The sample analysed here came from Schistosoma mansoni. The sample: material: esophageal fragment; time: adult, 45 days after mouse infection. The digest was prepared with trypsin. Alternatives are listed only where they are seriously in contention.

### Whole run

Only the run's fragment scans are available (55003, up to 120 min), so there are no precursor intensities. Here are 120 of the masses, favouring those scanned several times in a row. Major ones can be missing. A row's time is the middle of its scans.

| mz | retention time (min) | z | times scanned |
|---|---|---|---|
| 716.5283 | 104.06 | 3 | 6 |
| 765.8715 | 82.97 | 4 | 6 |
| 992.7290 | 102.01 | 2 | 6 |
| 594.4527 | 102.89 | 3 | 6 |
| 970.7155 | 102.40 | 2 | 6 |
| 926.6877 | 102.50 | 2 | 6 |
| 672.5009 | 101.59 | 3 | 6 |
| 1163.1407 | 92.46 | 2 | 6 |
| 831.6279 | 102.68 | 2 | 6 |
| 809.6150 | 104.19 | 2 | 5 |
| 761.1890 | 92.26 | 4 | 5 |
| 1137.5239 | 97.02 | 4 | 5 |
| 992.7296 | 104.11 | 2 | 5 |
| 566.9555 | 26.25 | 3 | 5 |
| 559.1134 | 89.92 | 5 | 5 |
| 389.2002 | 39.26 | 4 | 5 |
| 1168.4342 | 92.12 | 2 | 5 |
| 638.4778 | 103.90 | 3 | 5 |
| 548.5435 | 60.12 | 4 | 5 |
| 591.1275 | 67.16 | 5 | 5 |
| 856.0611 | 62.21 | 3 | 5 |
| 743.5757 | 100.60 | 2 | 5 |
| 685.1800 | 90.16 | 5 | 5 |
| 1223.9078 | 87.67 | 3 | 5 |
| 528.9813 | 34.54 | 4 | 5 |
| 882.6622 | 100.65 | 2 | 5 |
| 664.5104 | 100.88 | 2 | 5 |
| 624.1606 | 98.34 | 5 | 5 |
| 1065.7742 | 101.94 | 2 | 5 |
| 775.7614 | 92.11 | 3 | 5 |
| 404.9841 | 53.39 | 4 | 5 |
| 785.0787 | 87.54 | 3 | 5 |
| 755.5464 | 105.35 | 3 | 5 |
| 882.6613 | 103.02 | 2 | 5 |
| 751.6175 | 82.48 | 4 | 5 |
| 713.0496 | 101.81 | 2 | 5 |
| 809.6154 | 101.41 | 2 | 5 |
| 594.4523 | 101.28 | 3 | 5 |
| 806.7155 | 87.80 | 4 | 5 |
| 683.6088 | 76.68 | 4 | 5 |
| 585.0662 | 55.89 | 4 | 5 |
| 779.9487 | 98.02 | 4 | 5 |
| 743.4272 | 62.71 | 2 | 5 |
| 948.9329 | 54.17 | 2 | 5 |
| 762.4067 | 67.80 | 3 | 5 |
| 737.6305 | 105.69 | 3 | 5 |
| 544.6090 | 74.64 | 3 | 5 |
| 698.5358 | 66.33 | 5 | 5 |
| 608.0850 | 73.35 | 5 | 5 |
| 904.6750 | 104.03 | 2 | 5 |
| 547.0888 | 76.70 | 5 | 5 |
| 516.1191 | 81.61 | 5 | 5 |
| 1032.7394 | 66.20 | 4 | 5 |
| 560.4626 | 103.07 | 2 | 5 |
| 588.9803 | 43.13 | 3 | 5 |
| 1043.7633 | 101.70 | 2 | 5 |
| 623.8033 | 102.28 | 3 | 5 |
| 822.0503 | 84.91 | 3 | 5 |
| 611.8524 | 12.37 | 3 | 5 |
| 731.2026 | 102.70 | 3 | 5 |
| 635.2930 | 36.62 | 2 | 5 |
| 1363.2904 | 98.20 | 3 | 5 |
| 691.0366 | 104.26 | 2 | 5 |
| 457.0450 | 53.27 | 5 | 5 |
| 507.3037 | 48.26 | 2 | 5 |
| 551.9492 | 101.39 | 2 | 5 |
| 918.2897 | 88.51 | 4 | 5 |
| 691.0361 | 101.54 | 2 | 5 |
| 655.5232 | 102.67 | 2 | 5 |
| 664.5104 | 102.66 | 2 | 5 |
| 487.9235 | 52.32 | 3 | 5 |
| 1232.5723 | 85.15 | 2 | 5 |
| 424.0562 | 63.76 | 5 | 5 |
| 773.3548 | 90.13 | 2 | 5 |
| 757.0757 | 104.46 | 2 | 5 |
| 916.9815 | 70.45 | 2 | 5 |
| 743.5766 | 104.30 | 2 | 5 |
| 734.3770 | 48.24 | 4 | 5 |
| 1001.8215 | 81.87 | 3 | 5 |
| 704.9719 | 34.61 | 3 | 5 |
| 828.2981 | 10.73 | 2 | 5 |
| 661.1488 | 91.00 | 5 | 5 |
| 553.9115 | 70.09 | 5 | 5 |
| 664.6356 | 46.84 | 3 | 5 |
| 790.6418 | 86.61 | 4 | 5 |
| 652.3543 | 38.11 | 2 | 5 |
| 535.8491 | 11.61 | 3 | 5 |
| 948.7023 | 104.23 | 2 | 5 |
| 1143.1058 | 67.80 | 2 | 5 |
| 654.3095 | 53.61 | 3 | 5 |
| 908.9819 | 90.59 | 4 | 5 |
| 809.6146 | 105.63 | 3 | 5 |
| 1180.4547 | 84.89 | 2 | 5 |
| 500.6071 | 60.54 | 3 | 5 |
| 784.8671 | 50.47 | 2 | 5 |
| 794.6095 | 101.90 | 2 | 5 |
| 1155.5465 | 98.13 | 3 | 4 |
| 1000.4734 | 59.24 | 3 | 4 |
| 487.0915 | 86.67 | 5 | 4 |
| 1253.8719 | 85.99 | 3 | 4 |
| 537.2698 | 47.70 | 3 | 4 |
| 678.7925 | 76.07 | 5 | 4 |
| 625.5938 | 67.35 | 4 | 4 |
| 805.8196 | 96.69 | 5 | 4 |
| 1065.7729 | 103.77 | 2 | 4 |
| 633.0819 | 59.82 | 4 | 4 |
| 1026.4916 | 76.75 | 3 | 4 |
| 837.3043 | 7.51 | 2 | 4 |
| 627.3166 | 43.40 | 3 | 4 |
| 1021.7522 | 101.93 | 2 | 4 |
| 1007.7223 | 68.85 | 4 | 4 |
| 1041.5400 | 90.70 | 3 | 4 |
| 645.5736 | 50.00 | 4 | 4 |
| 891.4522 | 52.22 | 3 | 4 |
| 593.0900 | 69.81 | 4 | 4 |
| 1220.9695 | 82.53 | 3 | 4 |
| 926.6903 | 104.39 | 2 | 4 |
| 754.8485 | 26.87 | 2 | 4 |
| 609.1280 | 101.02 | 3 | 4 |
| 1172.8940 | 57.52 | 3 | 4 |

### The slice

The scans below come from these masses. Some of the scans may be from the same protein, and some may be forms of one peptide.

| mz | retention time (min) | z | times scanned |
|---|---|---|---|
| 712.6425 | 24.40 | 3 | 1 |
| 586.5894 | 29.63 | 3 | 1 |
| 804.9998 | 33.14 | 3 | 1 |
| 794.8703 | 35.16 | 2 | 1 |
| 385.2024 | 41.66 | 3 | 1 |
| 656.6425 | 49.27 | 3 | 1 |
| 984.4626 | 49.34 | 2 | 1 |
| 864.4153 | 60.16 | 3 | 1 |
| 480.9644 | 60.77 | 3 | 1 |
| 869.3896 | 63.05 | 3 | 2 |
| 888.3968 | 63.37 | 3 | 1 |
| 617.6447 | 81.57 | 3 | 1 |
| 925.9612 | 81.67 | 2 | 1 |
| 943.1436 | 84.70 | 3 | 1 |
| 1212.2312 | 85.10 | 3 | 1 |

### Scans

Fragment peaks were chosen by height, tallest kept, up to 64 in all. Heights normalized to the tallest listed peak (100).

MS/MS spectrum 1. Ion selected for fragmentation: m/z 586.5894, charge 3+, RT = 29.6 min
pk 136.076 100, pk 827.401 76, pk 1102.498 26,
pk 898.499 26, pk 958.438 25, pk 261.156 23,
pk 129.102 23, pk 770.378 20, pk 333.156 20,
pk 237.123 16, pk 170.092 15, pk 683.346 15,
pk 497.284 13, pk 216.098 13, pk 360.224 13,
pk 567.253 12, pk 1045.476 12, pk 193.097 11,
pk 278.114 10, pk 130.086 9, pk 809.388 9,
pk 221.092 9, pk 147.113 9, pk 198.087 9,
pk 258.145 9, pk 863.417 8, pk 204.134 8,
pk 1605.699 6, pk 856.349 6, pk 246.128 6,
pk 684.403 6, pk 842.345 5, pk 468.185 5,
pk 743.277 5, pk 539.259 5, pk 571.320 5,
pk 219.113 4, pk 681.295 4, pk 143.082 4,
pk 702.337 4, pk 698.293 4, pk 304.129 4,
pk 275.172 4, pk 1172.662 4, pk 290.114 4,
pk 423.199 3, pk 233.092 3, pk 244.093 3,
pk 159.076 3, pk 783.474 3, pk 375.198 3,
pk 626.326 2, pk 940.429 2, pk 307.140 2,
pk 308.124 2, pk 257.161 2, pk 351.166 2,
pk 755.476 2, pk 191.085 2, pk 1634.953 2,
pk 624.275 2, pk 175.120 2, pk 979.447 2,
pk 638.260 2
Explained peaks: 129.102 y1-H2O, 130.086 y1-NH3, 136.076 Y immonium, 147.113 y1, 159.076 int. GT, 193.097 int. YG-CO, 198.087 b3-H2O, 204.134 y2, 216.098 b3, 221.092 int. YG, 261.156 y3, 278.114 int. YGG, 290.114 int. YGS-H2O, 308.124 int. YGS, 360.224 y4, 423.199 int. GEHV, 497.284 y5, 624.275 y13-H2O^2, 626.326 y6, 638.260 b7-H2O, 681.295 y15-H2O^2, 683.346 y7, 770.378 y8, 809.388 y9-H2O, 827.401 y9, 940.429 y10-H2O, 958.438 y10, 1045.476 y11, 1102.498 y12
What it could be:
1. GGTYGGYGSMGSGEHVGGK (99%)
From: KH domain-containing protein (A0A5K4F190)

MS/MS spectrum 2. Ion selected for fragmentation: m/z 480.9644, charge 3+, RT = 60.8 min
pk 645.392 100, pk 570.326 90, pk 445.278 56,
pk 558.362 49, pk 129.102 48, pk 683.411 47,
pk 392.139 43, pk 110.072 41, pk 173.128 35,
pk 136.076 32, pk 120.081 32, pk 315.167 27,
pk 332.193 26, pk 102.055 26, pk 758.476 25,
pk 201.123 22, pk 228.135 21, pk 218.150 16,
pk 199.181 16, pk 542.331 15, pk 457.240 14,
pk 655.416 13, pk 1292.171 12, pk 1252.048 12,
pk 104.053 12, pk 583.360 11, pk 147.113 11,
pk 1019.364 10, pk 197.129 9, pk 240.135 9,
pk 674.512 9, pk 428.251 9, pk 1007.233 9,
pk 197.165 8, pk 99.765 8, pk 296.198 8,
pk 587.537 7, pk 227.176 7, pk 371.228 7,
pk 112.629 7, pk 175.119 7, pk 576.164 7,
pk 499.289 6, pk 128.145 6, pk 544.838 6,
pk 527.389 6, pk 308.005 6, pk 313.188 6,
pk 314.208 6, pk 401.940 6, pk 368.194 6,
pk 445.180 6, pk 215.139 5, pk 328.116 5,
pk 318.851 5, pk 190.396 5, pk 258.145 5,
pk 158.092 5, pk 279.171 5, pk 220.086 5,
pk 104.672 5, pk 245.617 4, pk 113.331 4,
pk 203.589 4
Explained peaks: 102.055 E immonium, 129.102 y1-H2O, 147.113 y1, 199.181 int. LI-CO, 201.123 y2-NH3, 218.150 y2, 227.176 int. LI, 228.135 int. LN, 240.135 b2-H2O, 258.145 b2, 296.198 int. ILS-H2O, 313.188 int. QAL, 314.208 int. ILS, 315.167 y3-NH3, 332.193 y3, 368.194 b3-H2O, 371.228 y7-NH3^2, 428.251 y4-NH3, 445.278 y4, 457.240 b4, 542.331 a5, 558.362 y5, 570.326 b5, 645.392 y6, 655.416 a6, 683.411 b6, 758.476 y7
What it could be:
1. KEQALILSLLNAK (99%)
From: Sh3 domain-binding glutamic acid-rich-like protein (G4VTS1)

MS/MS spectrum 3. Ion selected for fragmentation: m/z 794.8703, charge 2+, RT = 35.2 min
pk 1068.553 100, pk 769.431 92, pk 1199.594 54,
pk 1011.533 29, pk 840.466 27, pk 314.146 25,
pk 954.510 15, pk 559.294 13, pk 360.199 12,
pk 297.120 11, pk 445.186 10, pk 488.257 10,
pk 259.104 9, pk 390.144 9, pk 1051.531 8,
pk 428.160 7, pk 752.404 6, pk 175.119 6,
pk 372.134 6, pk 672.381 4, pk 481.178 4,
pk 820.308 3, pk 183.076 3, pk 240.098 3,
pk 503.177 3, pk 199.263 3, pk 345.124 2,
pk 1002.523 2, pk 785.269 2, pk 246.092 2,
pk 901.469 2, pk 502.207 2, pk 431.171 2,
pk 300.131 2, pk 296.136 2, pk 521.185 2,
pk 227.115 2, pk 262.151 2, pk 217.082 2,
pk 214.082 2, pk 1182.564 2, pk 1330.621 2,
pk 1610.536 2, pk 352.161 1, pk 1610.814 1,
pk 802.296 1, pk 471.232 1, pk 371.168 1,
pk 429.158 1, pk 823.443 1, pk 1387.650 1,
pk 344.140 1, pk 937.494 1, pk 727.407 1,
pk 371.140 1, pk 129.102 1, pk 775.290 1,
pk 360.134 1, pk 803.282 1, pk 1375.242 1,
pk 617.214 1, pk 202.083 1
Explained peaks: 175.119 y1, 202.083 b3, 246.092 int. GGM, 259.104 b4, 300.131 int. GGNA, 314.146 int. QGQ, 360.134 int. MGGN, 360.199 y3, 372.134 b5-H2O, 390.144 b5, 471.232 y4-NH3, 488.257 y4, 503.177 b6-H2O, 521.185 b6, 559.294 y5, 617.214 b8-H2O, 672.381 y6, 752.404 y7-NH3, 769.431 y7, 802.296 b10-H2O, 803.282 b10-NH3, 820.308 b10, 823.443 y8-NH3, 840.466 y8, 954.510 y9, 1011.533 y10, 1051.531 y11-NH3, 1068.553 y11, 1182.564 y12-NH3, 1199.594 y12, 1387.650 y14
What it could be:
1. SGGGMMGGNAPLAQGQR (99%)
From: KH domain-containing protein (A0A5K4F190)

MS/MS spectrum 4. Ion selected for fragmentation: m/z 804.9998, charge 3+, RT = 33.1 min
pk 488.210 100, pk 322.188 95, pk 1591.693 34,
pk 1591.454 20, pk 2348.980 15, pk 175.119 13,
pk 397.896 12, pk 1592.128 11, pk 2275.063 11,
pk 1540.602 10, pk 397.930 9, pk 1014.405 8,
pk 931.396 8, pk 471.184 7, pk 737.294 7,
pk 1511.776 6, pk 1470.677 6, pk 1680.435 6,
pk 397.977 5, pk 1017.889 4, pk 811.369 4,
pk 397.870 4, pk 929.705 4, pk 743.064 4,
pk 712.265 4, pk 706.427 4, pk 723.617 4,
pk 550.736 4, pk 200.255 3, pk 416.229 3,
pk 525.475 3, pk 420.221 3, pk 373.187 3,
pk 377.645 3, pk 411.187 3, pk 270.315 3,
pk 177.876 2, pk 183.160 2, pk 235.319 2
Explained peaks: 175.119 y1, 322.188 y2, 373.187 b3, 471.184 b4-NH3, 488.210 b4, 550.736 b9^2, 737.294 b12^2, 811.369 y6
What it could be:
1. RSEDPERDDEEDENM[+15.9949]IDFR (90%)
From: KH domain-containing protein (A0A5K4F190)

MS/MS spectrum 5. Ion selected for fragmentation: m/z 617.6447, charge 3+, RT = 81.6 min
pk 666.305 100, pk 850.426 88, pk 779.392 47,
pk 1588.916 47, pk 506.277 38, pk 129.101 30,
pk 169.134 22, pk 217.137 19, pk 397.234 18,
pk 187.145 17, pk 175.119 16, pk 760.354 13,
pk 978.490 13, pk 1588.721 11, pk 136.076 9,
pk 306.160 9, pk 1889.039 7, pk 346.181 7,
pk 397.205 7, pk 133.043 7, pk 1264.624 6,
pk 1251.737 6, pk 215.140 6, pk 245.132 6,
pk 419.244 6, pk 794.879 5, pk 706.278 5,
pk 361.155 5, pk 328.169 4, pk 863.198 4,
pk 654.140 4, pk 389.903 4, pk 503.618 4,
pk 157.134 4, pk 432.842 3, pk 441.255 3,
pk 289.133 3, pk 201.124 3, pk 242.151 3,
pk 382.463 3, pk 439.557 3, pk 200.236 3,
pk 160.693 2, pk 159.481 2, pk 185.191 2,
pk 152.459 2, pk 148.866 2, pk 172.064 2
Explained peaks: 133.043 C(cam) immonium, 175.119 y1, 187.145 int. TI-CO, 201.124 int. SI, 215.140 int. TI, 217.137 a2, 242.151 int. LQ, 245.132 b2, 289.133 y2-NH3, 306.160 y2, 328.169 b3-H2O, 346.181 b3, 361.155 int. IC[+57.0215]S, 419.244 y3, 441.255 b4-H2O, 506.277 y4, 666.305 y5, 760.354 b7, 779.392 y6, 850.426 y7, 978.490 y8
What it could be:
1. IMTIEGDLQAIC[+57.0215]SIMR (99%)
From: KH domain-containing protein (A0A5K4F190)

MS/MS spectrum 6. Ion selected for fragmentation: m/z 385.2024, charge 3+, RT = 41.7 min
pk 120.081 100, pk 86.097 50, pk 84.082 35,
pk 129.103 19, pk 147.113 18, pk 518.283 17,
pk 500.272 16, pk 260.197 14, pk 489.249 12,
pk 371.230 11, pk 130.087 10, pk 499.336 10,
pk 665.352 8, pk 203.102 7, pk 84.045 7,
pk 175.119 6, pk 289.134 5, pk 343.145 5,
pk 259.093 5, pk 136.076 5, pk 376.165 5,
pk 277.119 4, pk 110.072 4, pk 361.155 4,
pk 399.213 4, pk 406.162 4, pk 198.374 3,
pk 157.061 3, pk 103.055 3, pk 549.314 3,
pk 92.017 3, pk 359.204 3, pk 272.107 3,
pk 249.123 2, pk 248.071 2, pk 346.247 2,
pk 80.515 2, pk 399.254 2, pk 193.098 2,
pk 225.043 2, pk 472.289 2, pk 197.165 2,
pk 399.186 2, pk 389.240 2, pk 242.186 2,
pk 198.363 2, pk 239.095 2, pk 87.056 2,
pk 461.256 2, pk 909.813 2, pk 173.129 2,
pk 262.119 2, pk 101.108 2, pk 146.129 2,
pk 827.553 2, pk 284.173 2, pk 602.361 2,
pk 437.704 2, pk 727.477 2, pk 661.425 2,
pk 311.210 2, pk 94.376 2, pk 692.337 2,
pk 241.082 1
Explained peaks: 84.045 E-H2O immonium, 84.082 K-NH3 immonium, 86.097 L/I immonium, 101.108 a1, 120.081 F immonium, 129.103 y1-H2O, 130.087 y1-NH3, 147.113 y1, 241.082 int. EE-H2O, 242.186 y2-H2O, 248.071 int. C[+57.0215]S, 249.123 int. FE-CO, 259.093 int. EE, 260.197 y2, 272.107 b2-NH3, 277.119 int. FE, 289.134 b2, 343.145 int. C[+57.0215]SL-H2O, 361.155 int. C[+57.0215]SL, 371.230 y3-H2O, 376.165 b3, 389.240 y3, 406.162 int. FEE, 461.256 a4, 489.249 b4, 500.272 y4-H2O, 518.283 y4, 665.352 y5
What it could be:
1. KC[+57.0215]SLFEELK (99%)
From: Sh3 domain-binding glutamic acid-rich-like protein (G4VTS1)

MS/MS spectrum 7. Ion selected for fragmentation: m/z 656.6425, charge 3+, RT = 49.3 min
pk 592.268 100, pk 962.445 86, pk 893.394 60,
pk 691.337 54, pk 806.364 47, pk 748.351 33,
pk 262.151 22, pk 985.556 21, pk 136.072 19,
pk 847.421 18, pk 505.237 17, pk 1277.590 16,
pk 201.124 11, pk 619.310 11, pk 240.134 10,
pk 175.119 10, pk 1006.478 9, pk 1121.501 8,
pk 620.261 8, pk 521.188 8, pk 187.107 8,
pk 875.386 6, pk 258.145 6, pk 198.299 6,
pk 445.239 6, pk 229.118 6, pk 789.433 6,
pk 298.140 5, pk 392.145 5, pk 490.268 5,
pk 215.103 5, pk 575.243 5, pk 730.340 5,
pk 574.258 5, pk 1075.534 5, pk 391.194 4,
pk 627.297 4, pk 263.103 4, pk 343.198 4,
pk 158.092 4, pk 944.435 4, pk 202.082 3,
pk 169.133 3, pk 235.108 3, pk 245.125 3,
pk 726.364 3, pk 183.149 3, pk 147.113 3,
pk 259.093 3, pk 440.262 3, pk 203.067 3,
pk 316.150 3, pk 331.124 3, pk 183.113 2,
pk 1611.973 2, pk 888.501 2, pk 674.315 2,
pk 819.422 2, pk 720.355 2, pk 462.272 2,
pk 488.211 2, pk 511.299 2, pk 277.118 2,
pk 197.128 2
Explained peaks: 158.092 y1-NH3, 175.119 y1, 183.113 int. LS-H2O, 187.107 int. VS, 201.124 int. LS, 202.082 int. SN, 203.067 int. SD, 215.103 int. VD, 229.118 int. EV, 235.108 int. DF-CO, 245.125 y2-NH3, 259.093 int. EE, 262.151 y2, 263.103 int. DF, 277.118 int. FE, 298.140 int. DLS-H2O, 316.150 int. DLS, 331.124 int. SNE, 343.198 b3, 391.194 y3, 392.145 int. DFE, 462.272 a4, 488.211 y4-NH3, 490.268 b4, 505.237 y4, 521.188 int. DFEE, 574.258 y5-H2O, 575.243 y5-NH3, 592.268 y5, 619.310 b5, 674.315 y6-NH3, 691.337 y6, 720.355 a6, 730.340 b6-H2O, 748.351 b6, 806.364 y7, 819.422 a7, 847.421 b7, 875.386 y8-H2O, 893.394 y8, 944.435 b8-H2O, 962.445 b8, 1006.478 y9, 1075.534 b9, 1121.501 y10, 1277.590 b11
What it could be:
1. KVDFEEVDLSDVSNESR (99%)
From: Sh3 domain-binding glutamic acid-rich-like protein (G4VTS1)
Probable second peptide in the scan: GSLAPVESVDVIK (2+), giving 147.113 y1, 258.145 b3, 789.433 y7, 888.501 y8, 985.556 y9

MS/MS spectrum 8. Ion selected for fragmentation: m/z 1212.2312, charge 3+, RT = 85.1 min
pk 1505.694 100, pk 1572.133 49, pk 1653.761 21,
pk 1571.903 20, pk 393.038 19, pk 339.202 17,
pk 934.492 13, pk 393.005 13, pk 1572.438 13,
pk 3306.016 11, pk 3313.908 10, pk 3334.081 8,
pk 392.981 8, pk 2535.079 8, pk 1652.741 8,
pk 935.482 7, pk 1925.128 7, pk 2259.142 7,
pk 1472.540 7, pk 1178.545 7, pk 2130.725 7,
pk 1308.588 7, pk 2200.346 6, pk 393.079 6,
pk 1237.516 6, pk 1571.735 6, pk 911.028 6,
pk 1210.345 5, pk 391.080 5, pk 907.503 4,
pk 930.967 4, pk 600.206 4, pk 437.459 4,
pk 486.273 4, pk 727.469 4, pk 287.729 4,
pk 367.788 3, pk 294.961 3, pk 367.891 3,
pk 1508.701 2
Explained peaks: no assignments
What it could be: no peptide assigned

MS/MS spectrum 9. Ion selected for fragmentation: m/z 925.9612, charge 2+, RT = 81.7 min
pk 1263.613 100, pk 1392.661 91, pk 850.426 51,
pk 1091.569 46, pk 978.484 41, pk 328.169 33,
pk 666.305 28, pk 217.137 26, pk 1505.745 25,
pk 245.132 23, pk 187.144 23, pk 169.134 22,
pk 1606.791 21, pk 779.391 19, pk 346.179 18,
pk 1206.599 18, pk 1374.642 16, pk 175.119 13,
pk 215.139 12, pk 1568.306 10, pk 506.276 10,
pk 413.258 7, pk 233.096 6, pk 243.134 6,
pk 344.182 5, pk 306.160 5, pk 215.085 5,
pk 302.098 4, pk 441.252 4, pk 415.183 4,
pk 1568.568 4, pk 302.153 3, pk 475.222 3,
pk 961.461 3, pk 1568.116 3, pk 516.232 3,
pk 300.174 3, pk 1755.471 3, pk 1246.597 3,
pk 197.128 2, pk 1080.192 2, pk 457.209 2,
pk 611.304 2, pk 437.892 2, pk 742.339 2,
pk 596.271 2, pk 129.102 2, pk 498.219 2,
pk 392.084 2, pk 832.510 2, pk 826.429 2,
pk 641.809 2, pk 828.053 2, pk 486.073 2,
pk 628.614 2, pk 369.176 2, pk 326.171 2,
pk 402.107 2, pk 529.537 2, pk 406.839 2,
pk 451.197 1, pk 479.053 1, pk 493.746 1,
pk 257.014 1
The same neutral mass as scan 5, at another charge and at about the same time. Shared peaks include scan 5's b3, y1, y2, y4, y5, y6, y7 and y8.
Explained peaks: 175.119 y1, 187.144 int. TI-CO, 197.128 int. TI-H2O, 215.085 int. MT-H2O, 215.139 int. TI, 217.137 a2, 233.096 int. MT, 243.134 int. IE, 245.132 b2, 302.098 int. EGD, 306.160 y2, 326.171 int. TIE-H2O, 328.169 b3-H2O, 344.182 int. TIE, 346.179 b3, 415.183 int. IEGD, 441.252 b4-H2O, 475.222 int. MTIE, 506.276 y4, 666.305 y5, 742.339 b7-H2O, 779.391 y6, 850.426 y7, 961.461 y8-NH3, 978.484 y8, 1091.569 y9, 1206.599 y10, 1246.597 y11-NH3, 1263.613 y11, 1374.642 y12-H2O, 1392.661 y12, 1505.745 y13, 1606.791 y14
What it could be:
1. IMTIEGDLQAIC[+57.0215]SIMR (99%)
From: KH domain-containing protein (A0A5K4F190)

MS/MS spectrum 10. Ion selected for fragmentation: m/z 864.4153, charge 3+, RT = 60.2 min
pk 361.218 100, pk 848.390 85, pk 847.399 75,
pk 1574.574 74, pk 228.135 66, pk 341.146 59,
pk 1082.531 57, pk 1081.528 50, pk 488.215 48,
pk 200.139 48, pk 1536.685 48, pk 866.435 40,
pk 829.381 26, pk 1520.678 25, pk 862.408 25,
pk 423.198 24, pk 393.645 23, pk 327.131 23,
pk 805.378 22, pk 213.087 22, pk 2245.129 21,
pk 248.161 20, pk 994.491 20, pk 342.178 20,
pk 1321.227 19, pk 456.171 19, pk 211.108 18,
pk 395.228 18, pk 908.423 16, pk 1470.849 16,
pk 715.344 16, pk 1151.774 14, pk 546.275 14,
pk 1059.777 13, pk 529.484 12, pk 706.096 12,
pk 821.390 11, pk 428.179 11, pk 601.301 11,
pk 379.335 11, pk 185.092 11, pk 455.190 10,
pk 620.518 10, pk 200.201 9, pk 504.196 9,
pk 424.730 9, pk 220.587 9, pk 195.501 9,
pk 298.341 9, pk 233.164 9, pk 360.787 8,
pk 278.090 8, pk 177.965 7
Explained peaks: 200.139 a2, 211.108 b2-NH3, 228.135 b2, 248.161 y2, 327.131 int. PDN, 341.146 int. PNE, 342.178 b3, 395.228 y3, 455.190 int. NPNE, 456.171 int. PDNE, 488.215 int. PNEF, 601.301 int. PNEFL, 829.381 b7, 866.435 y7, 994.491 y8, 1081.528 y9, 1082.531 y9+i, 1536.685 y13
What it could be:
1. NLNPNEFLLPDNESQTNQQFTK (90%)
From: BSD domain-containing protein (A0A3Q0KE07)

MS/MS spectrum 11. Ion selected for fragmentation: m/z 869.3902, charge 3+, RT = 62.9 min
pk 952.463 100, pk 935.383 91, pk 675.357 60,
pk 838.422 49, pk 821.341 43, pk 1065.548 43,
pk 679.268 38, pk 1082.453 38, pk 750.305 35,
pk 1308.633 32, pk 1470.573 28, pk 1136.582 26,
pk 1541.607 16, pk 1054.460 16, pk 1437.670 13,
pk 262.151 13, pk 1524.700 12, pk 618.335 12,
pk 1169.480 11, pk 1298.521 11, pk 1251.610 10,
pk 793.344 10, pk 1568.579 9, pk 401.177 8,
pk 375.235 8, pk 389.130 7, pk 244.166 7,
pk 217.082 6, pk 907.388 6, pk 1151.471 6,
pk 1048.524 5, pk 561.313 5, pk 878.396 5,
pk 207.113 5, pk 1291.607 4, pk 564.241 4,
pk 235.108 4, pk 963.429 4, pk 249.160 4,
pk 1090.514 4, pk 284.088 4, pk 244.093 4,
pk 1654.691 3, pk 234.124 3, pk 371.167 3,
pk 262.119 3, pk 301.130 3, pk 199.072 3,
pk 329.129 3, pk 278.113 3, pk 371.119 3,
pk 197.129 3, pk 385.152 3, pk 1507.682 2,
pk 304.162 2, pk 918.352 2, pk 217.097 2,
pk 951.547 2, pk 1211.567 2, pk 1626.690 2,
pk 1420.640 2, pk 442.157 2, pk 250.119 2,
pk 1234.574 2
Explained peaks: 199.072 int. SE-H2O, 207.113 int. FS-CO, 217.082 int. SE, 217.097 int. FS-H2O, 234.124 int. NF-CO, 235.108 int. FS, 244.093 int. GDA, 250.119 int. NY-CO, 262.119 int. NF, 262.151 y2, 278.113 int. NY, 301.130 int. GGW, 375.235 y3, 389.130 int. SEGD, 401.177 b3, 561.313 y4, 564.241 b4, 618.335 y5, 675.357 y6, 679.268 b5, 750.305 b6, 793.344 a7, 821.341 b7, 838.422 y7, 907.388 a8, 918.352 b8-NH3, 935.383 b8, 952.463 y8, 1048.524 y9-NH3, 1054.460 a9, 1065.548 y9, 1082.453 b9, 1136.582 y10, 1151.471 b10-H2O, 1169.480 b10, 1234.574 y11-NH3, 1251.610 y11, 1291.607 y12-NH3, 1298.521 b11, 1308.633 y12, 1420.640 y13-NH3, 1437.670 y13, 1470.573 b13, 1507.682 y14-NH3, 1524.700 y14, 1541.607 b14, 1626.690 a15, 1654.691 b15
What it could be:
1. REDYDAANFSEGDALNYGGWLSR (99%)
From: KH domain-containing protein (A0A5K4F190)

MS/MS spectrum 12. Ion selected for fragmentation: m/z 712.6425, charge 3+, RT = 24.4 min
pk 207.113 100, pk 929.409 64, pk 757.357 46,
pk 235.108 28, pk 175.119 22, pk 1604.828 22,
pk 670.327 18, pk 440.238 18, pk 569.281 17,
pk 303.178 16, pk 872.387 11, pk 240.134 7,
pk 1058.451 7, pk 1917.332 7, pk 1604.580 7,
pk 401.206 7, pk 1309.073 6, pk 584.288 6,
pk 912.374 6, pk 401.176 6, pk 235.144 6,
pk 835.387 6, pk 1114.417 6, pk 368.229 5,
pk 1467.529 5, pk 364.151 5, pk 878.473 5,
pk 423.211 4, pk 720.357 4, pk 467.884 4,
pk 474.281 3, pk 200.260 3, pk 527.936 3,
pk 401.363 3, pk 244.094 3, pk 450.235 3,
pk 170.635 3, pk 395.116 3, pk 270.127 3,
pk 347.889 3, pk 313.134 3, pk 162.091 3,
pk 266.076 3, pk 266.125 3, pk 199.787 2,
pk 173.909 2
Explained peaks: 175.119 y1, 207.113 a2, 235.108 b2, 244.094 int. EN, 266.125 int. HQ, 303.178 y2, 364.151 b3, 423.211 y3-NH3, 440.238 y3, 569.281 y4, 670.327 y5, 720.357 b6, 757.357 y6, 835.387 b7, 872.387 y7, 912.374 y8-NH3, 929.409 y8, 1058.451 y9
What it could be:
1. SFEEKVDENEGDSTEHQR (99%)
From: Sh3 domain-binding glutamic acid-rich-like protein (G4VTS1)

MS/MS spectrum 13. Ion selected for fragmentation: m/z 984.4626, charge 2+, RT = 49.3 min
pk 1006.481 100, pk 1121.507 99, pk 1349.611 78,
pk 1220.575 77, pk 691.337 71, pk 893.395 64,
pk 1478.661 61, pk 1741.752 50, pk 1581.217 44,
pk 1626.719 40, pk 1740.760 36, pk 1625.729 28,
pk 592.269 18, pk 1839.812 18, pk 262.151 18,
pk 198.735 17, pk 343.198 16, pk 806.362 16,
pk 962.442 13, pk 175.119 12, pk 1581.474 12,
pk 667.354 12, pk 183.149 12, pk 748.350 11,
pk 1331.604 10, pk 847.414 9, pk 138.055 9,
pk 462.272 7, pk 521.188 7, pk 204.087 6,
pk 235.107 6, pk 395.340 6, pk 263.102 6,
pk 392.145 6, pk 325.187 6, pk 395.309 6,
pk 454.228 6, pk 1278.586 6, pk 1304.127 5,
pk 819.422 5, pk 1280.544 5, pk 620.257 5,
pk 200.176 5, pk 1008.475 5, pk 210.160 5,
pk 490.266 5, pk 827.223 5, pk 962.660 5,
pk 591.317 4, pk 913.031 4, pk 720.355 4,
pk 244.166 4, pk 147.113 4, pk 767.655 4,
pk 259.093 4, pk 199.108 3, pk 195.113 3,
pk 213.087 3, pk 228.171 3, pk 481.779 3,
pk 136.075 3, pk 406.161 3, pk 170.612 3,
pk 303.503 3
The same neutral mass as scan 7, at another charge and at about the same time. Recurring here: that scan's y1, y2, y5, y6, y7, y8, y9 and y10.
Explained peaks: 175.119 y1, 200.176 a2, 210.160 b2-H2O, 228.171 b2, 235.107 int. DF-CO, 259.093 int. EE, 262.151 y2, 263.102 int. DF, 325.187 b3-H2O, 343.198 b3, 392.145 int. DFE, 406.161 int. FEE, 462.272 a4, 490.266 b4, 521.188 int. DFEE, 592.269 y5, 691.337 y6, 720.355 a6, 748.350 b6, 806.362 y7, 819.422 a7, 847.414 b7, 893.395 y8, 962.442 b8, 1006.481 y9, 1121.507 y10, 1220.575 y11, 1331.604 y12-H2O, 1349.611 y12, 1478.661 y13, 1625.729 y14, 1626.719 y14+i, 1740.760 y15, 1741.752 y15+i, 1839.812 y16
What it could be:
1. KVDFEEVDLSDVSNESR (99%)
From: Sh3 domain-binding glutamic acid-rich-like protein (G4VTS1)

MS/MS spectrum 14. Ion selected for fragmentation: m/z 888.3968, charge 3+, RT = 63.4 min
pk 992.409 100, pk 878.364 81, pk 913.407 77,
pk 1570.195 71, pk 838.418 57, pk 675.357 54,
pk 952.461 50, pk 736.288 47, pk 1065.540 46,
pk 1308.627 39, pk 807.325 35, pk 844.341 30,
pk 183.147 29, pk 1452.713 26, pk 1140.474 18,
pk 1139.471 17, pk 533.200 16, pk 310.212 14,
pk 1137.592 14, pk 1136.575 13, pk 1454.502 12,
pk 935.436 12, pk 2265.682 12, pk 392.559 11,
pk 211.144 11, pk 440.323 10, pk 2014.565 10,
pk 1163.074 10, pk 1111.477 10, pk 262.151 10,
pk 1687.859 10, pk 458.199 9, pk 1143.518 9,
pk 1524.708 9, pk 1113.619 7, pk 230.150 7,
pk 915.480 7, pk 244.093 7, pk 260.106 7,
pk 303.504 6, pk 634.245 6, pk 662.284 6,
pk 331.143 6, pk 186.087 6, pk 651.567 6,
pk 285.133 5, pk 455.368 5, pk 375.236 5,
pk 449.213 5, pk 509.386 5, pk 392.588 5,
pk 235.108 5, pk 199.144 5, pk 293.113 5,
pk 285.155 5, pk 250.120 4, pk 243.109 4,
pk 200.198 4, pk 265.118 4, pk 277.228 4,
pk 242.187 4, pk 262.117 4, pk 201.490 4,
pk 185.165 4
Relative to scan 11, this peptide measures about 57.02 Da heavier. Recurring here: that scan's y3, y6, y7, y8, y9, y10, y12 and y14. Shifted by that mass: that scan's b3 to 458.199, b5 to 736.288, b6 to 807.325, b7 to 878.364, b8 to 992.409.
Explained peaks: 186.087 int. AN, 235.108 int. FS, 244.093 int. GDA, 262.117 int. NF, 262.151 y2, 375.236 y3, 458.199 b3, 675.357 y6, 736.288 b5, 807.325 b6, 838.418 y7, 878.364 b7, 935.436 y8-NH3, 952.461 y8, 992.409 b8, 1065.540 y9, 1111.477 a9, 1136.575 y10, 1139.471 b9, 1140.474 b9+i, 1308.627 y12, 1524.708 y14
What it could be:
1. [+57.0215]-REDYDAANFSEGDALNYGGWLSR (70%)
2. other (30%)
From: KH domain-containing protein (A0A5K4F190), if the peptide is right

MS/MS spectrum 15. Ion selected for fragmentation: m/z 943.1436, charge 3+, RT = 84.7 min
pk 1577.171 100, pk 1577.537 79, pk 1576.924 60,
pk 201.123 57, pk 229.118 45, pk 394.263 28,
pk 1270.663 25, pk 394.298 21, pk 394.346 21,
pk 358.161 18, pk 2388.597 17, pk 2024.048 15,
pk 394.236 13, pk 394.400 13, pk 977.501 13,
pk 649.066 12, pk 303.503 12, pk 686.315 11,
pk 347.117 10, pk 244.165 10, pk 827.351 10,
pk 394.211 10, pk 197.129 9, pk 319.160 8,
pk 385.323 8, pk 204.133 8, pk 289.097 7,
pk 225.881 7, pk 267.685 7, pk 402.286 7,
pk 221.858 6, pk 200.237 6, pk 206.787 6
Explained peaks: no assignments
What it could be: unassigned

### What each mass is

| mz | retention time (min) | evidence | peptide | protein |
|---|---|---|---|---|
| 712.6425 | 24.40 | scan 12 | SFEEKVDENEGDSTEHQR | Sh3 domain-binding glutamic acid-rich-like protein (G4VTS1) |
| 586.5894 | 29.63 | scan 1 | GGTYGGYGSMGSGEHVGGK | KH domain-containing protein (A0A5K4F190) |
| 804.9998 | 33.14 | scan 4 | RSEDPERDDEEDENM[+15.9949]IDFR | KH domain-containing protein (A0A5K4F190) |
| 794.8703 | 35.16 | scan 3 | SGGGMMGGNAPLAQGQR | KH domain-containing protein (A0A5K4F190) |
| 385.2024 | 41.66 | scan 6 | KC[+57.0215]SLFEELK | Sh3 domain-binding glutamic acid-rich-like protein (G4VTS1) |
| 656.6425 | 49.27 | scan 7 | KVDFEEVDLSDVSNESR | Sh3 domain-binding glutamic acid-rich-like protein (G4VTS1) |
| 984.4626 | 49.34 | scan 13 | KVDFEEVDLSDVSNESR | Sh3 domain-binding glutamic acid-rich-like protein (G4VTS1) |
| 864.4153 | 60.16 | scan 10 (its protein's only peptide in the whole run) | NLNPNEFLLPDNESQTNQQFTK | BSD domain-containing protein (A0A3Q0KE07) (rests on one peptide) |
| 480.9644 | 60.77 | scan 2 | KEQALILSLLNAK | Sh3 domain-binding glutamic acid-rich-like protein (G4VTS1) |
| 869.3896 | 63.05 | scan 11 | REDYDAANFSEGDALNYGGWLSR | KH domain-containing protein (A0A5K4F190) |
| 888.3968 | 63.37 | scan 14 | [+57.0215]-REDYDAANFSEGDALNYGGWLSR (uncertain) | KH domain-containing protein (A0A5K4F190), if the peptide is right |
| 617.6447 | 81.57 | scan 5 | IMTIEGDLQAIC[+57.0215]SIMR | KH domain-containing protein (A0A5K4F190) |
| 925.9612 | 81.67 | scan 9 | IMTIEGDLQAIC[+57.0215]SIMR | KH domain-containing protein (A0A5K4F190) |
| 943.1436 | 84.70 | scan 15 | not assigned | - |
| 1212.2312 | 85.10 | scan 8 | not assigned | - |

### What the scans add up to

- Scans 1, 3, 4, 5, 9 and 11: 5 peptides of KH domain-containing protein (A0A5K4F190). These scans cover residues 71-86, 118-136, 211-233, 307-323 and 426-444 of its 453 residues. Scan 14 may belong here too.
- Scans 2, 6, 7, 12 and 13: 4 peptides of Sh3 domain-binding glutamic acid-rich-like protein (G4VTS1). These scans cover residues 18-56 and 162-179 of its 335 residues.